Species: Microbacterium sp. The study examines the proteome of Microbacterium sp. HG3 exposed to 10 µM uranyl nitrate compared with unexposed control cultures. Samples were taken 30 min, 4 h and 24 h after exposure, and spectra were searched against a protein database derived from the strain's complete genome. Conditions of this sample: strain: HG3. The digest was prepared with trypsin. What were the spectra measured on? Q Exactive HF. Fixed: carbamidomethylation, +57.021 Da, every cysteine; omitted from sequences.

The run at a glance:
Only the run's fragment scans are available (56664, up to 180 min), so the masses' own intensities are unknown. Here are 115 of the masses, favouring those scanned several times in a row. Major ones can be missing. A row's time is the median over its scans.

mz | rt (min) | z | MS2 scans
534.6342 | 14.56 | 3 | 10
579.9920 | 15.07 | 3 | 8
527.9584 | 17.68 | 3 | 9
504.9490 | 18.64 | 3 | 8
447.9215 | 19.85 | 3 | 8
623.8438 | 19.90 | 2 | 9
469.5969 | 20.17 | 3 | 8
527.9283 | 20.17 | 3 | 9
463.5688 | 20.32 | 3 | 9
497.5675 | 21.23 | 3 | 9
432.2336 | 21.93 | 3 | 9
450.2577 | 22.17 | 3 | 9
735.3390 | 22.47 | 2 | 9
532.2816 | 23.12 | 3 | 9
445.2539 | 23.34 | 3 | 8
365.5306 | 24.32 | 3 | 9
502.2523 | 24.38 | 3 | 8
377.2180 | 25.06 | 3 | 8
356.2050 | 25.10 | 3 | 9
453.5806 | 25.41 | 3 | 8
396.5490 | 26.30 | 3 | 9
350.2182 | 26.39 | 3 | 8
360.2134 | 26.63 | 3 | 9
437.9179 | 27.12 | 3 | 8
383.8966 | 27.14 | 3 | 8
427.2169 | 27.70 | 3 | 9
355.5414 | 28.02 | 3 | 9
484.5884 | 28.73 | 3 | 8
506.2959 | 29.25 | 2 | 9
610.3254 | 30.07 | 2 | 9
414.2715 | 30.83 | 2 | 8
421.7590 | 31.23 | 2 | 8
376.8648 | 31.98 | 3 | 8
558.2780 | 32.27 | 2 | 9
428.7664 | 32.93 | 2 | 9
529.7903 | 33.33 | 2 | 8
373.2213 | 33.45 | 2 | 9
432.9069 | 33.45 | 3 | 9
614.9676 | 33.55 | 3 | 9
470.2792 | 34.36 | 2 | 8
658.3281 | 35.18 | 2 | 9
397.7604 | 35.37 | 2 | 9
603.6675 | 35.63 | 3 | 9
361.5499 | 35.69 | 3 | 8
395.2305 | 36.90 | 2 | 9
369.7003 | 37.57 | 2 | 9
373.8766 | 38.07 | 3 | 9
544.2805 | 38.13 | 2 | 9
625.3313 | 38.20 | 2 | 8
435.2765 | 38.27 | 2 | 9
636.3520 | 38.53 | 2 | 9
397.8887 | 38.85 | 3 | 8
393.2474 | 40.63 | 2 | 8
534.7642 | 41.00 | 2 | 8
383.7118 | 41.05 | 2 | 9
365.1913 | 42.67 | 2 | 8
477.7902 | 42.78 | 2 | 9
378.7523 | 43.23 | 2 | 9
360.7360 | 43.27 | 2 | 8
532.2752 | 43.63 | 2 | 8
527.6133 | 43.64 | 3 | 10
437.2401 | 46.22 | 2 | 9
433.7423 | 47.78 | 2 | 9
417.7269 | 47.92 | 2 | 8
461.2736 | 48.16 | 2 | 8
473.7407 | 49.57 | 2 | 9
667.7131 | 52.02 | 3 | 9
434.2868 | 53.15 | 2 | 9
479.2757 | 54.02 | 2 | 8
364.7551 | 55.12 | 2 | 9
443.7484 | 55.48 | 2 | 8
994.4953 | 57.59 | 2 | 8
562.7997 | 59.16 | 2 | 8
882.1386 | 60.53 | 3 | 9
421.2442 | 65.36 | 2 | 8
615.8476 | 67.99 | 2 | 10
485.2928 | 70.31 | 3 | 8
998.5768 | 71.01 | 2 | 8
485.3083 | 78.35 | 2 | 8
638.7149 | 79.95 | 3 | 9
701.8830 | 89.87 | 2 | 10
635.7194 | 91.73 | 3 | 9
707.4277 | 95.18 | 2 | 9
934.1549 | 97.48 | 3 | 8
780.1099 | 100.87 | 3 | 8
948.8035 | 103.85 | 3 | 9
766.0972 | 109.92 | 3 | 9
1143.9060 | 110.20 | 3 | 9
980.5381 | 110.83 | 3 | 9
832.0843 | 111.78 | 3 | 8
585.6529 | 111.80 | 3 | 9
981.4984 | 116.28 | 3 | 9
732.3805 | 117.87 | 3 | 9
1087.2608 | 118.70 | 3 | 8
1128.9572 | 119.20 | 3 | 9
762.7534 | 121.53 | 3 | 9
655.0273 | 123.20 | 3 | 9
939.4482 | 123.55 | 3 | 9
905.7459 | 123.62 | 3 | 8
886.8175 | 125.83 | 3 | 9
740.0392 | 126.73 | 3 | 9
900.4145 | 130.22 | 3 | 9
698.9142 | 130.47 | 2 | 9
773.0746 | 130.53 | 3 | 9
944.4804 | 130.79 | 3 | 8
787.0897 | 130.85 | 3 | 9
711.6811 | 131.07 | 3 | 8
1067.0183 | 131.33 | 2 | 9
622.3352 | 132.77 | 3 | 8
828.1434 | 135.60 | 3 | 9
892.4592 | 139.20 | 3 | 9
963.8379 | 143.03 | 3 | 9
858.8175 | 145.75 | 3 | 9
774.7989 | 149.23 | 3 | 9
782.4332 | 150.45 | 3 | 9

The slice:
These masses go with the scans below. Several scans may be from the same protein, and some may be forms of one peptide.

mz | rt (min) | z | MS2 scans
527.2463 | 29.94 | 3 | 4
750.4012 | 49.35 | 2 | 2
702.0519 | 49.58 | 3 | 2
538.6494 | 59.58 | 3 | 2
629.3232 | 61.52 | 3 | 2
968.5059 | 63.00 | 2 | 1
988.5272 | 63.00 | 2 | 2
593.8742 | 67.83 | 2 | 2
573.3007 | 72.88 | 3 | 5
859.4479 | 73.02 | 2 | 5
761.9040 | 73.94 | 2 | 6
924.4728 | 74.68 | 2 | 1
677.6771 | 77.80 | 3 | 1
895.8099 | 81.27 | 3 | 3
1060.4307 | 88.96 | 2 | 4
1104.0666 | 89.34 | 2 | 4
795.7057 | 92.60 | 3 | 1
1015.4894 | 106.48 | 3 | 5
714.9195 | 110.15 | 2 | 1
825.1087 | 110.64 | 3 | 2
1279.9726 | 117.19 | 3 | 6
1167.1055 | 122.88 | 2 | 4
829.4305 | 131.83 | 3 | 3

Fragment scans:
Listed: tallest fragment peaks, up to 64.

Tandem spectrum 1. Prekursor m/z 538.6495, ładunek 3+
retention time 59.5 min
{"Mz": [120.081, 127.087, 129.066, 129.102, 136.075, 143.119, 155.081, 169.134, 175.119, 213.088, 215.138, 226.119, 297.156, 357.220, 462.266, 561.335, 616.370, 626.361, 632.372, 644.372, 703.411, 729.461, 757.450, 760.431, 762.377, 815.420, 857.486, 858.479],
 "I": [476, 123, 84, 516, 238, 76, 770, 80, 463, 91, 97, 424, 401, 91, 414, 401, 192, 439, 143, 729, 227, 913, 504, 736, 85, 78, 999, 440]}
Matched peaks:
mz,ion
127.087,int PG-28
129.066,int GA
155.081,int PG
175.119,y1
226.119,int PGA
297.156,int PGAA
357.220,b3
462.266,y4
561.335,y5
626.361,b6-18
632.372,y6
644.372,b6
703.411,y7
729.461,a7
757.450,b7
760.431,y8
857.486,y9
Top candidate: RSLLSSIPGAAVTSVR
How sure: 0.99
Source protein: DNA-directed RNA polymerase subunit alpha (NMQ05_14460, A0ACD4B485, Microbacterium maritypicum)

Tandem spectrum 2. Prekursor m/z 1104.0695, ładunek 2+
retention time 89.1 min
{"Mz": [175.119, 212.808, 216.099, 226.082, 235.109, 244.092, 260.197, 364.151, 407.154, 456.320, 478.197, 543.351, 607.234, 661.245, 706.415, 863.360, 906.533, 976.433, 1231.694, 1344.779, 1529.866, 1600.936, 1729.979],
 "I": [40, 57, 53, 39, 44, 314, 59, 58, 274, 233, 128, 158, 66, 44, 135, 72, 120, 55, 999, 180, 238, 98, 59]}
Matched peaks:
mz,ion
216.099,a2
226.082,b2-18
235.109,int YA
244.092,b2
260.197,y2
364.151,int EYA
407.154,b3
456.320,y4
478.197,b4
543.351,y5
607.234,b5
661.245,b6-17
706.415,y6
863.360,b8
906.533,y8
976.433,b9
1231.694,y11
1344.779,y12
1529.866,y14
Top candidate: NEYAEAGQIPIDSIYSPVLK
How sure: 0.99
Source protein: DNA-directed RNA polymerase subunit alpha (NMQ05_14460, A0ACD4B485, Microbacterium maritypicum)

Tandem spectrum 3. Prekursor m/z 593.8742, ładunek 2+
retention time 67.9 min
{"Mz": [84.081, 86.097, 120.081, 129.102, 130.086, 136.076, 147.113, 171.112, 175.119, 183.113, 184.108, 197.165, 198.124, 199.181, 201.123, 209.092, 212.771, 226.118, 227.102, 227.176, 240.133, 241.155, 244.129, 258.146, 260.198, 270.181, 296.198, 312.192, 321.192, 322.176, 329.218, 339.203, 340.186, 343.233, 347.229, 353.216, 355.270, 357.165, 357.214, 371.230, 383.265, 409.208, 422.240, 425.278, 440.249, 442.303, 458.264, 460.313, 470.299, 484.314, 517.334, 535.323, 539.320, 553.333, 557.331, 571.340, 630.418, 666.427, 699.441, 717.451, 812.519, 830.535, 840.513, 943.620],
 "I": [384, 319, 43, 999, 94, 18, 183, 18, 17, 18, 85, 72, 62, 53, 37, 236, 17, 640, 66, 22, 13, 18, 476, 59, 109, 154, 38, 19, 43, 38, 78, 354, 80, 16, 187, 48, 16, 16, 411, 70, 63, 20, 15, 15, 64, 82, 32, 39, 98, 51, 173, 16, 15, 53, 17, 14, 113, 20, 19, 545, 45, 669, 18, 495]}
Matched peaks:
mz,ion
84.081,immonium K-17
86.097,immonium L/I
129.102,y1-18
130.086,y1-17
147.113,y1
171.112,int LG
183.113,int IS-18
199.181,int LI-28
201.123,int IS
226.118,b2-18
227.102,b2-17
227.176,int LI
240.133,int SLG-18
244.129,b2
258.146,int SLG
260.198,y2
329.218,a3
339.203,b3-18
340.186,b3-17
347.229,y3
355.270,int KLI
357.214,b3
371.230,int ISLG
442.303,y4-18
460.313,y4
470.299,b4
517.334,y5
539.320,b5-18
557.331,b5
630.418,y6
699.441,y7-18
717.451,y7
812.519,y8-18
830.535,y8
840.513,b8
943.620,y9
Top candidate: DKLISLGLSLK
How sure: 0.99
Source protein: DNA-directed RNA polymerase subunit alpha (NMQ05_14460, A0ACD4B485, Microbacterium maritypicum)

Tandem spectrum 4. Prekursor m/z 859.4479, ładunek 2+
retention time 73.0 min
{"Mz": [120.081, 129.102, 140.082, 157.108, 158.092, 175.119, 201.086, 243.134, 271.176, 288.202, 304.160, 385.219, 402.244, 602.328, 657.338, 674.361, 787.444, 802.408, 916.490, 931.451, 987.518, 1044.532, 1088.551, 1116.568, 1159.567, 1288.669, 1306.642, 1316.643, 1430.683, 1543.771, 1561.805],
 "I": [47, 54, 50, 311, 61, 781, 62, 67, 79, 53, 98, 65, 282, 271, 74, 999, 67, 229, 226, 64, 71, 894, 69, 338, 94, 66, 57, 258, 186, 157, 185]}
Matched peaks:
mz,ion
120.081,immonium F
157.108,y1-18
158.092,y1-17
175.119,y1
201.086,int EA
243.134,int LE
271.176,y2-17
288.202,y2
385.219,y3-17
402.244,y3
602.328,y5
657.338,b6-17
674.361,b6
787.444,b7
802.408,y7
916.490,b8
931.451,y8
987.518,b9
1044.532,y9
1116.568,b10
1159.567,y10
1306.642,y11
1316.643,b12
1430.683,b13
1543.771,b14
1561.805,y14
Top candidate: RLAAFDLEAEAENLR
How sure: 0.99

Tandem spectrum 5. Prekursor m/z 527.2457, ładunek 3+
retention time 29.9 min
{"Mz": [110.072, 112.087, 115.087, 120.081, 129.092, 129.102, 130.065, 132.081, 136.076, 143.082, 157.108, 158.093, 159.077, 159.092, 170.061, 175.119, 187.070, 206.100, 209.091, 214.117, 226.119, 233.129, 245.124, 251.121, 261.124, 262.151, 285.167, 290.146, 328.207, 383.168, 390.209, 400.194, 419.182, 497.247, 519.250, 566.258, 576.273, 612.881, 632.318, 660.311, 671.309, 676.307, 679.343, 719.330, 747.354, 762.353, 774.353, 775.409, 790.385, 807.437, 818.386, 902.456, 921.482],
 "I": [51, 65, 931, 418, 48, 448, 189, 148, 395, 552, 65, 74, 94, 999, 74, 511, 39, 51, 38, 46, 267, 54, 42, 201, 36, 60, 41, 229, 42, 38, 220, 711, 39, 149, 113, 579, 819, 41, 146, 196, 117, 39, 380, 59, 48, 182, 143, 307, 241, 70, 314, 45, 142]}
Matched peaks:
mz,ion
112.087,immonium R-17
115.087,a2
120.081,immonium F
143.082,b2
157.108,y1-18
158.093,y1-17
159.077,int AD-28
159.092,immonium W
175.119,y1
187.070,int AD
214.117,b3
245.124,y2-17
251.121,y4-18(2+)
262.151,y2
390.209,y3
519.250,y4
576.273,y5
671.309,b7
719.330,y12(2+)
762.353,y6
790.385,a8
818.386,b8
Top candidate: AAADREGFWGEQSR
How sure: 0.99
Looks chimeric with: RQDPYNKLFEDR (3+), giving b2 285.167, y2 290.146, b3 400.194, b4 497.247, y4 566.258, b5 660.311, y5 679.343, b6 774.353, y6 807.437, y7 921.482

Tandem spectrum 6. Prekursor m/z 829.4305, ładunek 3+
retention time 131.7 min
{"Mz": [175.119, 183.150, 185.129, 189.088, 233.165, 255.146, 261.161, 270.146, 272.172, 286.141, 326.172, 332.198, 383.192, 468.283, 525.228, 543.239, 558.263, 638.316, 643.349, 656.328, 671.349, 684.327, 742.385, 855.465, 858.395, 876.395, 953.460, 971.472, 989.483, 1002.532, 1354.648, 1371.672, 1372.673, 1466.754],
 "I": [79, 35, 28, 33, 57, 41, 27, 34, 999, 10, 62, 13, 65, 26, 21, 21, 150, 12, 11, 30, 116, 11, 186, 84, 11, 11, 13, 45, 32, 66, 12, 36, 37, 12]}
Matched peaks:
mz,ion
175.119,y1
185.129,int IA
189.088,b2
233.165,int LF-28
255.146,y2-17
261.161,int LF
270.146,b3-18
272.172,y2
286.141,int LDG
326.172,int DLP
332.198,int FIA
383.192,int PLDG
543.239,b6-18
558.263,y5
643.349,int PLDGLF
656.328,b7-18
671.349,y6
742.385,y7
855.465,y8
858.395,b9-18
876.395,b9
971.472,b10-18
989.483,b10
1002.532,y9
1371.672,b14
1372.673,b14+i
1466.754,b15-18
Top candidate: STVDGTLSDLPLDGLFIAIGNDPR
How sure: 0.90

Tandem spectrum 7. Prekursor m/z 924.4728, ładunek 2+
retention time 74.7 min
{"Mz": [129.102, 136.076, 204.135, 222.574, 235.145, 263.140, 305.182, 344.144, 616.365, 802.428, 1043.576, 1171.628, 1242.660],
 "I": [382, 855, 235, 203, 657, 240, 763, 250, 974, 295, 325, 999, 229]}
Matched peaks:
mz,ion
129.102,y1-18
136.076,immonium Y
204.135,y2
235.145,a2
263.140,b2
305.182,y3
344.144,int DDL
616.365,y6
802.428,y8
1043.576,y10
1171.628,y12
1242.660,y13
Top candidate: YVDDLAGALQGEPTITGK
How sure: 0.90

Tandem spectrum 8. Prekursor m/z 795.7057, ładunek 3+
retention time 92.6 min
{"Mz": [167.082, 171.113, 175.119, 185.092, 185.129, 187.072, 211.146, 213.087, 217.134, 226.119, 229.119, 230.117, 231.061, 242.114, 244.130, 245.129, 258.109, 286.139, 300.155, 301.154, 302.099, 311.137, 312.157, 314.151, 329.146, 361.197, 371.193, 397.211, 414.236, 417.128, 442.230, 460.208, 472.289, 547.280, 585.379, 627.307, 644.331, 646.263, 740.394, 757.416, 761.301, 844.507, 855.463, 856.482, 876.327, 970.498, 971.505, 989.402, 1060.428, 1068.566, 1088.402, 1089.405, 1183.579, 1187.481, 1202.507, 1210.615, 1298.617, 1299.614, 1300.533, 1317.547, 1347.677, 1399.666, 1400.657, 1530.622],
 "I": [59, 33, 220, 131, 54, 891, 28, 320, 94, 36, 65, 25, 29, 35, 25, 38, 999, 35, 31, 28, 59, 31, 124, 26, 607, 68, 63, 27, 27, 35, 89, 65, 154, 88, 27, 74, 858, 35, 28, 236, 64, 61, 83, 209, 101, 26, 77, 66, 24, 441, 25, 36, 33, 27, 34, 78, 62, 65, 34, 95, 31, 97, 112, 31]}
Matched peaks:
mz,ion
175.119,y1
185.092,int DP-28
185.129,int AI
187.072,b2
211.146,int LP
213.087,int DP
229.119,int ID
231.061,int DD
244.130,int DK
258.109,b3
300.155,int AID
301.154,a4
302.099,int DDA
311.137,b4-18
312.157,int PDV
329.146,b4
361.197,y2
371.193,int AAID
414.236,a5
417.128,int DDAD
442.230,b5
460.208,int DKTD
547.280,y3
627.307,y4-17
644.331,y4
740.394,y5-17
757.416,y5
856.482,y6
971.505,y7
1068.566,y8
1298.617,y10
1299.614,y10+i
1317.547,b13
1399.666,y11
1400.657,y11+i
Top candidate: DAAAIDDADKTDDPDVLPWWR
How sure: 0.99

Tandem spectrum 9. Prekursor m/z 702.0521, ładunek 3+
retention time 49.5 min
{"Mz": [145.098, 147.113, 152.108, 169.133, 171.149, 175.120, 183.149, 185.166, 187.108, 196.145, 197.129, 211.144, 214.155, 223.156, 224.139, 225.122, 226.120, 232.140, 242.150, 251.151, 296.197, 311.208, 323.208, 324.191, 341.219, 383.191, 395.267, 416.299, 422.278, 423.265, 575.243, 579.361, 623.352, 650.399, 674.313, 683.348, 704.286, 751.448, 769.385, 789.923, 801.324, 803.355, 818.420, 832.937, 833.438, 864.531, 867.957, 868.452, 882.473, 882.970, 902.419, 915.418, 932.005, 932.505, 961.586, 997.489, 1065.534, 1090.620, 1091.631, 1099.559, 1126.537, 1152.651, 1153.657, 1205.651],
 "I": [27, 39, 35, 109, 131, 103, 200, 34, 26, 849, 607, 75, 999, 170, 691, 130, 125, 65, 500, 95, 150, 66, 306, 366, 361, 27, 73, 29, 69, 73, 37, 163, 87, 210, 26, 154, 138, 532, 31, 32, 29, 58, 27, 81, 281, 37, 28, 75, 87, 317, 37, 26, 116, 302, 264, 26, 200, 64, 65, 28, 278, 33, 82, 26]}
Matched peaks:
mz,ion
147.113,y1
183.149,int PI-28
187.108,int VS
211.144,int PI
214.155,a2
224.139,b2-18
225.122,b2-17
242.150,b2
323.208,b3-18
324.191,b3-17
341.219,b3
416.299,y3
422.278,b4-18
423.265,b4-17
579.361,y4
650.399,y5
751.448,y6
832.937,y14(2+)
864.531,y7
882.473,y15(2+)
932.005,y16(2+)
961.586,y8
997.489,b9-17
1090.620,y9
1091.631,y9+i
1126.537,b10-17
1205.651,y10
Top candidate: QLVVSSERDEPITAYLRK
How sure: 0.99
Source protein: DNA-directed RNA polymerase subunit alpha (NMQ05_14460, A0ACD4B485, Microbacterium maritypicum)

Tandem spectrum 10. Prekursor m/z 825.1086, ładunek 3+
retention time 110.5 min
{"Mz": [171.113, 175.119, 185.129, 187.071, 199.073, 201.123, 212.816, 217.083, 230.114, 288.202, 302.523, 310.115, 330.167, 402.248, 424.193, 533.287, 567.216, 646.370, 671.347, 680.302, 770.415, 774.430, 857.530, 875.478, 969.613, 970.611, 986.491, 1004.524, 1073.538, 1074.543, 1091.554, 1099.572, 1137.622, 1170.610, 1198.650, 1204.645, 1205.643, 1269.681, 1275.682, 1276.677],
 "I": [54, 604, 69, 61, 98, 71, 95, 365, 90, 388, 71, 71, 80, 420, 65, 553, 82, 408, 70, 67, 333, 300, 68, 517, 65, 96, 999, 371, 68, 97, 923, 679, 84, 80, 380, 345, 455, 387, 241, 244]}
Matched peaks:
mz,ion
171.113,int GI
175.119,y1
185.129,int AL
187.071,int EG
199.073,int SE-18
201.123,int TV
217.083,int SE
230.114,int TQ
288.202,y2
330.167,int SEL
402.248,y3
533.287,y4
646.370,y5
671.347,b6
770.415,b7
774.430,y6
875.478,y7
986.491,b9
1004.524,y8
1073.538,y9-18
1091.554,y9
1099.572,b10
1198.650,b11
1204.645,y10
1205.643,y10+i
1269.681,b12
1275.682,y11
1276.677,y11+i
Top candidate: REGINTVSELVALSETQLMNIR
How sure: 0.99
Source protein: DNA-directed RNA polymerase subunit alpha (NMQ05_14460, A0ACD4B485, Microbacterium maritypicum)

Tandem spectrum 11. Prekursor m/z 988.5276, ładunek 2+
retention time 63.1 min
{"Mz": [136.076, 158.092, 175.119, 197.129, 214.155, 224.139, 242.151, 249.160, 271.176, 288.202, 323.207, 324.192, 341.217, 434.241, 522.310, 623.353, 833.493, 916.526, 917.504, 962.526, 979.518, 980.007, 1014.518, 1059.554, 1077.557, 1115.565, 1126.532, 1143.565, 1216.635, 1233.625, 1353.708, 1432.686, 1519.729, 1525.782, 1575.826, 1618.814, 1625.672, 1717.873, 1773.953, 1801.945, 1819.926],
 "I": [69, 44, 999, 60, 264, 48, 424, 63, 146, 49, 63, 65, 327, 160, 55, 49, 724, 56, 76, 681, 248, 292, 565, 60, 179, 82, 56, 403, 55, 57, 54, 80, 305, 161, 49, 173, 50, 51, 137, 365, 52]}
Relative to scan 9, the neutral mass is about 128.09 Da lighter. The peaks in common include scan 9's b2 and b3. Shifted by that mass: that scan's y3 to 288.202 (y2 here), y5 to 522.310 (y4 here), y6 to 623.353 (y5 here), y8 to 833.493 (y7 here), y9 to 962.526 (y8 here).
Matched peaks:
mz,ion
136.076,immonium Y
158.092,y1-17
175.119,y1
214.155,a2
224.139,b2-18
242.151,b2
271.176,y2-17
288.202,y2
323.207,b3-18
324.192,b3-17
341.217,b3
434.241,y3-17
522.310,y4
623.353,y5
833.493,y7
962.526,y8
979.518,parent-18(2+)
980.007,parent-17(2+)
1014.518,b9
1059.554,y9-18
1077.557,y9
1115.565,a10
1126.532,b10-17
1143.565,b10
1216.635,y10-17
1353.708,b12
1432.686,y12-17
1519.729,y13-17
1525.782,b14
1618.814,y14-17
1717.873,y15-17
1801.945,b16
Top candidate: QLVVSSERDEPITAYLR
How sure: 0.99
Source protein: DNA-directed RNA polymerase subunit alpha (NMQ05_14460, A0ACD4B485, Microbacterium maritypicum)

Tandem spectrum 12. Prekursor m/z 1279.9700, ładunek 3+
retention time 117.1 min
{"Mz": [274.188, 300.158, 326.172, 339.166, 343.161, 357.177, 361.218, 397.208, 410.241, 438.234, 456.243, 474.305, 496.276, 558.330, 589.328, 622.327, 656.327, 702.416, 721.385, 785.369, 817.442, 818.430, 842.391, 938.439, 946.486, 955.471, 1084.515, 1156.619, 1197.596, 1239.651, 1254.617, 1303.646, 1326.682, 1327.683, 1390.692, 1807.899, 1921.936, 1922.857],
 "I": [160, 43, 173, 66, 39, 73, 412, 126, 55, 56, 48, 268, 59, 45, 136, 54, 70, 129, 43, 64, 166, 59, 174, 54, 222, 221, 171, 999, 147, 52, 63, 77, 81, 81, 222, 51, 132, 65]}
Matched peaks:
mz,ion
274.188,y2
300.158,int VEA
326.172,int PVE
339.166,b3-18
343.161,int NVE
357.177,b3
361.218,y3
397.208,int EIGP
438.234,b4-18
456.243,b4
474.305,y4
496.276,int PVEAV
589.328,y5
656.327,b6
702.416,y6
785.369,b7
817.442,y7
842.391,b8
938.439,b9-17
946.486,y8
955.471,b9
1084.515,b10
1156.619,y10
1197.596,b11
1239.651,y11-64
1254.617,b12
1303.646,y11
1326.682,y12-64
1327.683,y12-64+i
1390.692,y12
Top candidate: ELNVEAEGIEIGPAPVEAVNSSELSM[Oxidation]PIEDLDLSVR
How sure: 0.99
Source protein: DNA-directed RNA polymerase subunit alpha (NMQ05_14460, A0ACD4B485, Microbacterium maritypicum)

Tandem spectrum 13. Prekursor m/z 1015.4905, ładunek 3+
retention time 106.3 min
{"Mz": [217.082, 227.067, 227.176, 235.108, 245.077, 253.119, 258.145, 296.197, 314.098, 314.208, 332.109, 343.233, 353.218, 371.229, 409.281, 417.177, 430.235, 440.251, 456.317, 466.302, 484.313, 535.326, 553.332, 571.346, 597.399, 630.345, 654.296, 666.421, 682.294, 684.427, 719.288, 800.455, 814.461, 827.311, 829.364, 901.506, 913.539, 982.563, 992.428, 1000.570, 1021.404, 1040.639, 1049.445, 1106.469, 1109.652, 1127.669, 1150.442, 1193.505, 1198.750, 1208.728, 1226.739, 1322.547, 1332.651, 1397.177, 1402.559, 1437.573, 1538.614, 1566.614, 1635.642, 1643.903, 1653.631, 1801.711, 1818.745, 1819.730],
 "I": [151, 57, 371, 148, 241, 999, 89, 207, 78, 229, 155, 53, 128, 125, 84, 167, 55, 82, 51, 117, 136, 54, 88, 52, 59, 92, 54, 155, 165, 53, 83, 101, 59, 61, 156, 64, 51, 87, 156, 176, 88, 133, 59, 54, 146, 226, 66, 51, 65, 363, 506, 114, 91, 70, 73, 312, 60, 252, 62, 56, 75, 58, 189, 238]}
Matched peaks:
mz,ion
217.082,int SE
227.067,int ED-18
227.176,b2
235.108,y2-18
245.077,int ED
253.119,y2
258.145,int SLG
296.197,b3-18
314.098,int SED-18
314.208,b3
332.109,int SED
371.229,int ISLG
409.281,b4-18
417.177,int PGFD
456.317,a5
466.302,b5-18
484.313,b5
597.399,b6
666.421,b7-18
684.427,b7
827.311,y8
1040.639,b10
1109.652,b11-18
1127.669,b11
1198.750,a12
1208.728,b12-18
1226.739,b12
1402.559,y13
1818.745,y17
Top candidate: LISLGLSLKDSVPGFDGAHFYGGSEDESF
How sure: 0.90
Source protein: DNA-directed RNA polymerase subunit alpha (NMQ05_14460, A0ACD4B485, Microbacterium maritypicum)

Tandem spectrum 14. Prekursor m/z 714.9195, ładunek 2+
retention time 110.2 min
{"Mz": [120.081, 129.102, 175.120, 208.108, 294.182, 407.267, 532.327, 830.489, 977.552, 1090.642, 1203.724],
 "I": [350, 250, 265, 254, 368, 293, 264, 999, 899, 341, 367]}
Matched peaks:
mz,ion
120.081,immonium F
175.120,y1
208.108,b2-18
532.327,y4
830.489,y8
977.552,y9
1090.642,y10
1203.724,y11
Top candidate: QPLLFGAGIPLFR
How sure: 0.99

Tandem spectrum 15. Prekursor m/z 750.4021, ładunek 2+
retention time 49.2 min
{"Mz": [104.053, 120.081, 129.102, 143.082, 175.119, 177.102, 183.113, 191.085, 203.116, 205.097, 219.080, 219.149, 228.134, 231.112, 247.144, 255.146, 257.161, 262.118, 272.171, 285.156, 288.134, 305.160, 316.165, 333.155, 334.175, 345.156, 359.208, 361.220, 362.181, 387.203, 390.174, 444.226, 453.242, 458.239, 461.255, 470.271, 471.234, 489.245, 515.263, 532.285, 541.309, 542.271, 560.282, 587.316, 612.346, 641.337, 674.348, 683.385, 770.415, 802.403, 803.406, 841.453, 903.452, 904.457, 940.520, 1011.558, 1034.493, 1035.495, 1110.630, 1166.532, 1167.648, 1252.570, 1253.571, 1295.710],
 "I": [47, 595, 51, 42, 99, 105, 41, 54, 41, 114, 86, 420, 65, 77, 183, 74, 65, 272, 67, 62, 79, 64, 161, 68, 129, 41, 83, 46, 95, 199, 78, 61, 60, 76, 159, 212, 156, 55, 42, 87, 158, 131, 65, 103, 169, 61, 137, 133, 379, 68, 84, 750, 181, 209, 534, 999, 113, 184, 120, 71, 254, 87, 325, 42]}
Matched peaks:
mz,ion
120.081,immonium F
143.082,int AA
175.119,y1
177.102,a2
205.097,b2
228.134,int AGV
255.146,y2-17
262.118,b3
272.171,y2
285.156,int GAGV
305.160,a4
333.155,b4
362.181,a5
390.174,b5
453.242,y4-17
470.271,y4
471.234,b6-18
489.245,b6
532.285,a7
541.309,y5
542.271,b7-18
560.282,b7
612.346,y6
641.337,b8-18
683.385,y7
770.415,y8
841.453,y9
940.520,y10
1011.558,y11
1110.630,y12
1167.648,y13
1295.710,y15
Top candidate: GFGAGVAVASAAAPTPR
How sure: 0.99
Looks chimeric with: FVSMMTQSPESVR (2+), giving b2 247.144, b3 334.175, y3 361.220, y5 587.316, y6 674.348, y7 802.403, y8 903.452, y9 1034.493, y11 1252.570

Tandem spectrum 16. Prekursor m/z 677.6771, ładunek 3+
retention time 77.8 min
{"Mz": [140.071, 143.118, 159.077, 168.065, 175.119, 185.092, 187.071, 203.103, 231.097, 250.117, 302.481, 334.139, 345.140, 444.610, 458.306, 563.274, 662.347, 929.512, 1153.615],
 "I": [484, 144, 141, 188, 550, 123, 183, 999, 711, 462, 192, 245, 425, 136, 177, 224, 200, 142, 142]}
Matched peaks:
mz,ion
159.077,int DA-28
175.119,y1
187.071,int DA
203.103,a2
231.097,b2
345.140,b3
458.306,y4
662.347,y12(2+)
929.512,y8
1153.615,y10
Top candidate: TENYLSGLSHQDLDAVLR
How sure: 0.90

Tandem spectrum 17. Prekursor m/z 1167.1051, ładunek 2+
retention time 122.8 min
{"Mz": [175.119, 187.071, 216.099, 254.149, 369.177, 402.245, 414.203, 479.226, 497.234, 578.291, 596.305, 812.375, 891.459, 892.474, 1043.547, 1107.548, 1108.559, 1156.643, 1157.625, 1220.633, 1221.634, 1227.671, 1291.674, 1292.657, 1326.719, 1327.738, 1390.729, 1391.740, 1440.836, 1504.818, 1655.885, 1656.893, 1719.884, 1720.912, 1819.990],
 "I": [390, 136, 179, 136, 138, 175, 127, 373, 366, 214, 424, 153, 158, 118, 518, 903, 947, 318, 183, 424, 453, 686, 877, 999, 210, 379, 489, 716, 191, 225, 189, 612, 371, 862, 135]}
Matched peaks:
mz,ion
175.119,y1
187.071,b2
402.245,y3
414.203,b4
497.234,b5-18
596.305,b6-18
812.375,b8-18
891.459,y7
1043.547,y9-64
1107.548,y9
1108.559,y9+i
1220.633,y10
1221.634,y10+i
1227.671,y11-64
1291.674,y11
1390.729,y12
1391.740,y12+i
1719.884,y15
Top candidate: EGINTVSELVALSETQLM[Oxidation]NIR
How sure: 0.99
Source protein: DNA-directed RNA polymerase subunit alpha (NMQ05_14460, A0ACD4B485, Microbacterium maritypicum)

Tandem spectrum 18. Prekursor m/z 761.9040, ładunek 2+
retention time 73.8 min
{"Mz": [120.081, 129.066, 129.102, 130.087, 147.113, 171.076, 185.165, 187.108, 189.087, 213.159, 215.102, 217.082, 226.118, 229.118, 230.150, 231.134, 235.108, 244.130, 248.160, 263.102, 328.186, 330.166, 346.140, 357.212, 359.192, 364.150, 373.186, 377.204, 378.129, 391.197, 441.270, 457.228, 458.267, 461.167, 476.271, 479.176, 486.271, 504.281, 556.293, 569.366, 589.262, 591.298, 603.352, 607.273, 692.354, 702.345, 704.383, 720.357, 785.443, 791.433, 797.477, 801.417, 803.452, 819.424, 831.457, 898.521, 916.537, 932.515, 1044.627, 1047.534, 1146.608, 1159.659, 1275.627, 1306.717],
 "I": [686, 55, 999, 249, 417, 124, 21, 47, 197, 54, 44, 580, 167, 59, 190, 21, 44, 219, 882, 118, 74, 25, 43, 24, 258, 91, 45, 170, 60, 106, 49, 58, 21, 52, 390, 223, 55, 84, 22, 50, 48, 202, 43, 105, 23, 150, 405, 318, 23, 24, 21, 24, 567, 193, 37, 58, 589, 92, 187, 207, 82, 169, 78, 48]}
Matched peaks:
mz,ion
120.081,immonium F
129.102,y1-18
130.087,y1-17
147.113,y1
185.165,int LV-28
187.108,int DV-28
189.087,a2
213.159,int LV
215.102,int DV
217.082,b2
229.118,int LD
230.150,y2-18
231.134,y2-17
235.108,int DF-28
244.130,int DK
248.160,y2
263.102,int DF
328.186,int VLD
330.166,int VET
346.140,b3-18
357.212,int DKL
359.192,y3-18
364.150,b3
377.204,y3
378.129,int DFD
391.197,int FDK
441.270,int LVLD
457.228,int LDVE
458.267,y4-18
461.167,b4-18
476.271,y4
479.176,b4
504.281,int FDKL
589.262,b5-18
591.298,y5
607.273,b5
702.345,b6-18
704.383,y6
720.357,b6
785.443,y7-18
791.433,a7
801.417,b7-18
803.452,y7
819.424,b7
898.521,y8-18
916.537,y8
932.515,b8
1044.627,y9
1047.534,b9
1146.608,b10
1159.659,y10
1306.717,y11
Top candidate: TDFDKLVLDVETK
How sure: 0.99
Source protein: DNA-directed RNA polymerase subunit alpha (NMQ05_14460, A0ACD4B485, Microbacterium maritypicum)

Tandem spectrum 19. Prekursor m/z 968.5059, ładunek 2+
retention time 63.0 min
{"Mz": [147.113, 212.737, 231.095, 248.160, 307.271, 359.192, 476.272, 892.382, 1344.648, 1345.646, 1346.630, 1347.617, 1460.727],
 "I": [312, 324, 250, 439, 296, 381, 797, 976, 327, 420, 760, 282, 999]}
Relative to scan 18, this peptide measures about 413.20 Da heavier. Shared peaks include scan 18's y1, y2 and y4. Moved by the same mass: scan 18's b4 to 892.382 (b8 here), b9 to 1460.727 (b13 here).
Matched peaks:
mz,ion
147.113,y1
248.160,y2
359.192,y3-18
476.272,y4
892.382,b8
1460.727,b13
Top candidate: AGERTDFDKLVLDVETK
How sure: 0.90
Source protein: DNA-directed RNA polymerase subunit alpha (NMQ05_14460, A0ACD4B485, Microbacterium maritypicum)

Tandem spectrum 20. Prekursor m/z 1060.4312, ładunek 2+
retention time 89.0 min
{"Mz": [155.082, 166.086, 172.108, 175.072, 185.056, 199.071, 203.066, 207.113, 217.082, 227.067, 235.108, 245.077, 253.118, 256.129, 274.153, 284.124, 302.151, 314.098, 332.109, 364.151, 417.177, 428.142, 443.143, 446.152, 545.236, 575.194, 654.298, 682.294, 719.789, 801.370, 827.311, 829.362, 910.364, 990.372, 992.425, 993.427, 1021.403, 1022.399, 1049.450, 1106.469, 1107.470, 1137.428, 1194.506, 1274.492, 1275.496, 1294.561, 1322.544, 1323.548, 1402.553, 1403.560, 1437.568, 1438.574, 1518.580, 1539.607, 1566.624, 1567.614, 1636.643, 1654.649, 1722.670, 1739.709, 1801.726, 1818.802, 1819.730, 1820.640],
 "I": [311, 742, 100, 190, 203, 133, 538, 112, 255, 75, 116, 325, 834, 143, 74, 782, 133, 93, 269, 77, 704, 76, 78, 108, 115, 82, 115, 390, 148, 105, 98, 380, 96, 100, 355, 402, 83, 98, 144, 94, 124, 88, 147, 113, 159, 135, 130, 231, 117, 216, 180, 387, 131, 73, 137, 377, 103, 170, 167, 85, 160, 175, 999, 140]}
Relative to scan 13, this peptide measures about 924.60 Da lighter. Recurring here: scan 13's y2, y8 and y13. Moved by the same mass: that scan's b11 to 203.066 (b2 here).
Matched peaks:
mz,ion
166.086,y1
175.072,a2
185.056,b2-18
203.066,b2
235.108,y2-18
253.118,y2
284.124,b3-18
302.151,int PGF
314.098,int SED-18
332.109,int SED
364.151,y3-18
417.177,int PGFD
545.236,int PGFDGA
827.311,y8
990.372,y9
1137.428,y10
1274.492,y11
1275.496,y11+i
1402.553,y13
Top candidate: DSVPGFDGAHFYGGSEDESF
How sure: 0.90
Source protein: DNA-directed RNA polymerase subunit alpha (NMQ05_14460, A0ACD4B485, Microbacterium maritypicum)

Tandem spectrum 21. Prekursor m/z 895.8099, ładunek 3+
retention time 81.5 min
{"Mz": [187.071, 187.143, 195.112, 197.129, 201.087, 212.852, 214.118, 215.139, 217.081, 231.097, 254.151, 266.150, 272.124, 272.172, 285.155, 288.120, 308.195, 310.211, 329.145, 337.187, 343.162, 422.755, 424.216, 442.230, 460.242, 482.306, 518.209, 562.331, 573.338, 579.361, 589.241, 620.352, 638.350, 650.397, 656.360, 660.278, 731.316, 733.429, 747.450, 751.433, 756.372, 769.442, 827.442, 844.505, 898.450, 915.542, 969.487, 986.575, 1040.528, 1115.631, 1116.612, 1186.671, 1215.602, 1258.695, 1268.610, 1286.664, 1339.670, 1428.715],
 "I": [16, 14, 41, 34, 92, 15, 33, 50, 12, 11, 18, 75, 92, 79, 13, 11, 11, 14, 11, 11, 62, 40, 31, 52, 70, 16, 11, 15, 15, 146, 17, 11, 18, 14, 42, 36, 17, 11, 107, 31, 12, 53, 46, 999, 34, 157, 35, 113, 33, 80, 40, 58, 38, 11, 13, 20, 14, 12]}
Matched peaks:
mz,ion
187.143,a2
195.112,int PP
197.129,b2-18
201.087,int EA
214.118,int AAA
215.139,b2
217.081,int SE
254.151,b3-18
266.150,int APP
272.124,int EAA
272.172,y2
285.155,int AAAA
308.195,int PPL
310.211,int PVI
337.187,int AAPP
343.162,int GSTP
422.755,y8(2+)
442.230,b5-18
460.242,b5
482.306,y4
562.331,y5-17
573.338,int PPAPPL
579.361,y5
620.352,y13-18(2+)
638.350,b7-18
650.397,y6
656.360,b7
747.450,y7
751.433,b8-18
769.442,b8
844.505,y8
915.542,y9
986.575,y10
1115.631,y11
1186.671,y12
1215.602,b12
1286.664,b13
1339.670,b14-18
1428.715,b15
Top candidate: LTGSTPVITSEEAAAAAEAAPPAPPLPR
How sure: 0.85
Alternatives: other 0.15

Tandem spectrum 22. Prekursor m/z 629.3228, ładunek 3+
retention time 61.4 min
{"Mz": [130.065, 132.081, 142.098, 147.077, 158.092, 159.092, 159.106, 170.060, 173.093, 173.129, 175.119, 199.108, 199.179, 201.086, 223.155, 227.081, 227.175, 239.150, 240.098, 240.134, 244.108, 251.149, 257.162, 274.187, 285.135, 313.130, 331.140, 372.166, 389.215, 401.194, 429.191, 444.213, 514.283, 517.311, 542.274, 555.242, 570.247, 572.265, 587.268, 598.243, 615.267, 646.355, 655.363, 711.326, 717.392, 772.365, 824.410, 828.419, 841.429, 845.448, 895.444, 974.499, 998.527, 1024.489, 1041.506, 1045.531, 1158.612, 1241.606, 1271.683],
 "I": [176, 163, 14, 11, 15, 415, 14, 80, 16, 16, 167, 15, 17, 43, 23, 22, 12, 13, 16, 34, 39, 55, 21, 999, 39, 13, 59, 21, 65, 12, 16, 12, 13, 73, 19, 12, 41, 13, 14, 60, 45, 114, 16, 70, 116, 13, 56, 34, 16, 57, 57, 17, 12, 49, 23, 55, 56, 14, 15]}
Matched peaks:
mz,ion
158.092,y1-17
159.092,immonium W
173.093,int AE-28
175.119,y1
199.179,int LL-28
201.086,int AE
223.155,int HL-28
227.175,int LL
244.108,b2
251.149,int HL
257.162,y2-17
274.187,y2
285.135,int FH
313.130,b3-18
331.140,b3
372.166,int SFH
389.215,y3
429.191,int GSFH
517.311,y4
587.268,a5
615.267,b5
646.355,y5
717.392,y6
828.419,y7-17
841.429,b7
845.448,y7
974.499,y8
1041.506,b9
1045.531,y9
1158.612,y10
1271.683,y11
Top candidate: WGSFHLLAEQAEKDVR
How sure: 0.99
Source protein: Peptidase M13 (NMQ05_16415, A0ACD4B510, Microbacterium maritypicum)

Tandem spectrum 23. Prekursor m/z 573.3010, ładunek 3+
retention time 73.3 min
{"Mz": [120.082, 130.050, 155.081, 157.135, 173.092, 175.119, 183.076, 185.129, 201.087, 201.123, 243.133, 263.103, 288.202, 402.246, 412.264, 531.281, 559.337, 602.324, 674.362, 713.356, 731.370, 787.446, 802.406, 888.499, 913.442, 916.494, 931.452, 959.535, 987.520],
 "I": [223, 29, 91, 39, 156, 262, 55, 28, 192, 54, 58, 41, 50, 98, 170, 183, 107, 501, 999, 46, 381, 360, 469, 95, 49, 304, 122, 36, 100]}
The same neutral mass as scan 4, in a different charge state and at about the same time. Shared peaks include scan 4's b8, b9, y1, y2, y3, y5, y7 and y8.
Matched peaks:
mz,ion
120.082,immonium F
157.135,int LA-28
173.092,int EA-28
175.119,y1
183.076,int EA-18
185.129,int LA
201.087,int EA
243.133,int LE
263.103,int FD
288.202,y2
402.246,y3
412.264,b4
531.281,y4
559.337,b5
602.324,y5
674.362,b6
713.356,y6-18
731.370,y6
787.446,b7
802.406,y7
888.499,a8
913.442,y8-18
916.494,b8
931.452,y8
959.535,a9
987.520,b9
Top candidate: RLAAFDLEAEAENLR
How sure: 0.99

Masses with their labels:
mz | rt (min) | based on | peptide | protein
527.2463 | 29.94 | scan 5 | AAADREGFWGEQSR | -
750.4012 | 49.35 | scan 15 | GFGAGVAVASAAAPTPR | -
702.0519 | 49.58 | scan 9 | QLVVSSERDEPITAYLRK | DNA-directed RNA polymerase subunit alpha (A0ACD4B485)
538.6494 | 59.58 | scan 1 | RSLLSSIPGAAVTSVR | DNA-directed RNA polymerase subunit alpha (A0ACD4B485)
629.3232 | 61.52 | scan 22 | WGSFHLLAEQAEKDVR | Peptidase M13 (A0ACD4B510)
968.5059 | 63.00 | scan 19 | AGERTDFDKLVLDVETK | DNA-directed RNA polymerase subunit alpha (A0ACD4B485)
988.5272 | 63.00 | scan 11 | QLVVSSERDEPITAYLR | DNA-directed RNA polymerase subunit alpha (A0ACD4B485)
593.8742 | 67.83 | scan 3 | DKLISLGLSLK | DNA-directed RNA polymerase subunit alpha (A0ACD4B485)
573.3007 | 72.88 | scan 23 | RLAAFDLEAEAENLR | -
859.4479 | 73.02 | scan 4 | RLAAFDLEAEAENLR | -
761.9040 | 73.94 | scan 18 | TDFDKLVLDVETK | DNA-directed RNA polymerase subunit alpha (A0ACD4B485)
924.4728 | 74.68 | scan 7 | YVDDLAGALQGEPTITGK | -
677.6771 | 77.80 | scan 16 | TENYLSGLSHQDLDAVLR | -
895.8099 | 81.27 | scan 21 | LTGSTPVITSEEAAAAAEAAPPAPPLPR | -
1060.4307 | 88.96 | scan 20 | DSVPGFDGAHFYGGSEDESF | DNA-directed RNA polymerase subunit alpha (A0ACD4B485)
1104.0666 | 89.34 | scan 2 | NEYAEAGQIPIDSIYSPVLK | DNA-directed RNA polymerase subunit alpha (A0ACD4B485)
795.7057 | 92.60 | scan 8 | DAAAIDDADKTDDPDVLPWWR | -
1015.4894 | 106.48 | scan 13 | LISLGLSLKDSVPGFDGAHFYGGSEDESF | DNA-directed RNA polymerase subunit alpha (A0ACD4B485)
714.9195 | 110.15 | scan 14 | QPLLFGAGIPLFR | -
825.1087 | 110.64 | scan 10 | REGINTVSELVALSETQLMNIR | DNA-directed RNA polymerase subunit alpha (A0ACD4B485)
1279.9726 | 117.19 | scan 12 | ELNVEAEGIEIGPAPVEAVNSSELSM[Oxidation]PIEDLDLSVR | DNA-directed RNA polymerase subunit alpha (A0ACD4B485)
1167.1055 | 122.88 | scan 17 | EGINTVSELVALSETQLM[Oxidation]NIR | DNA-directed RNA polymerase subunit alpha (A0ACD4B485)
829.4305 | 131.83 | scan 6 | STVDGTLSDLPLDGLFIAIGNDPR | -

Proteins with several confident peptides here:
- Scans 1, 2, 3, 9, 10, 11, 12, 13, 17, 18, 19 and 20: 12 peptides of DNA-directed RNA polymerase subunit alpha (NMQ05_14460, A0ACD4B485, Microbacterium maritypicum). These scans cover residues 40-55, 82-99, 154-173, 183-199, 224-259, 266-287 and 299-329 of its 329 residues.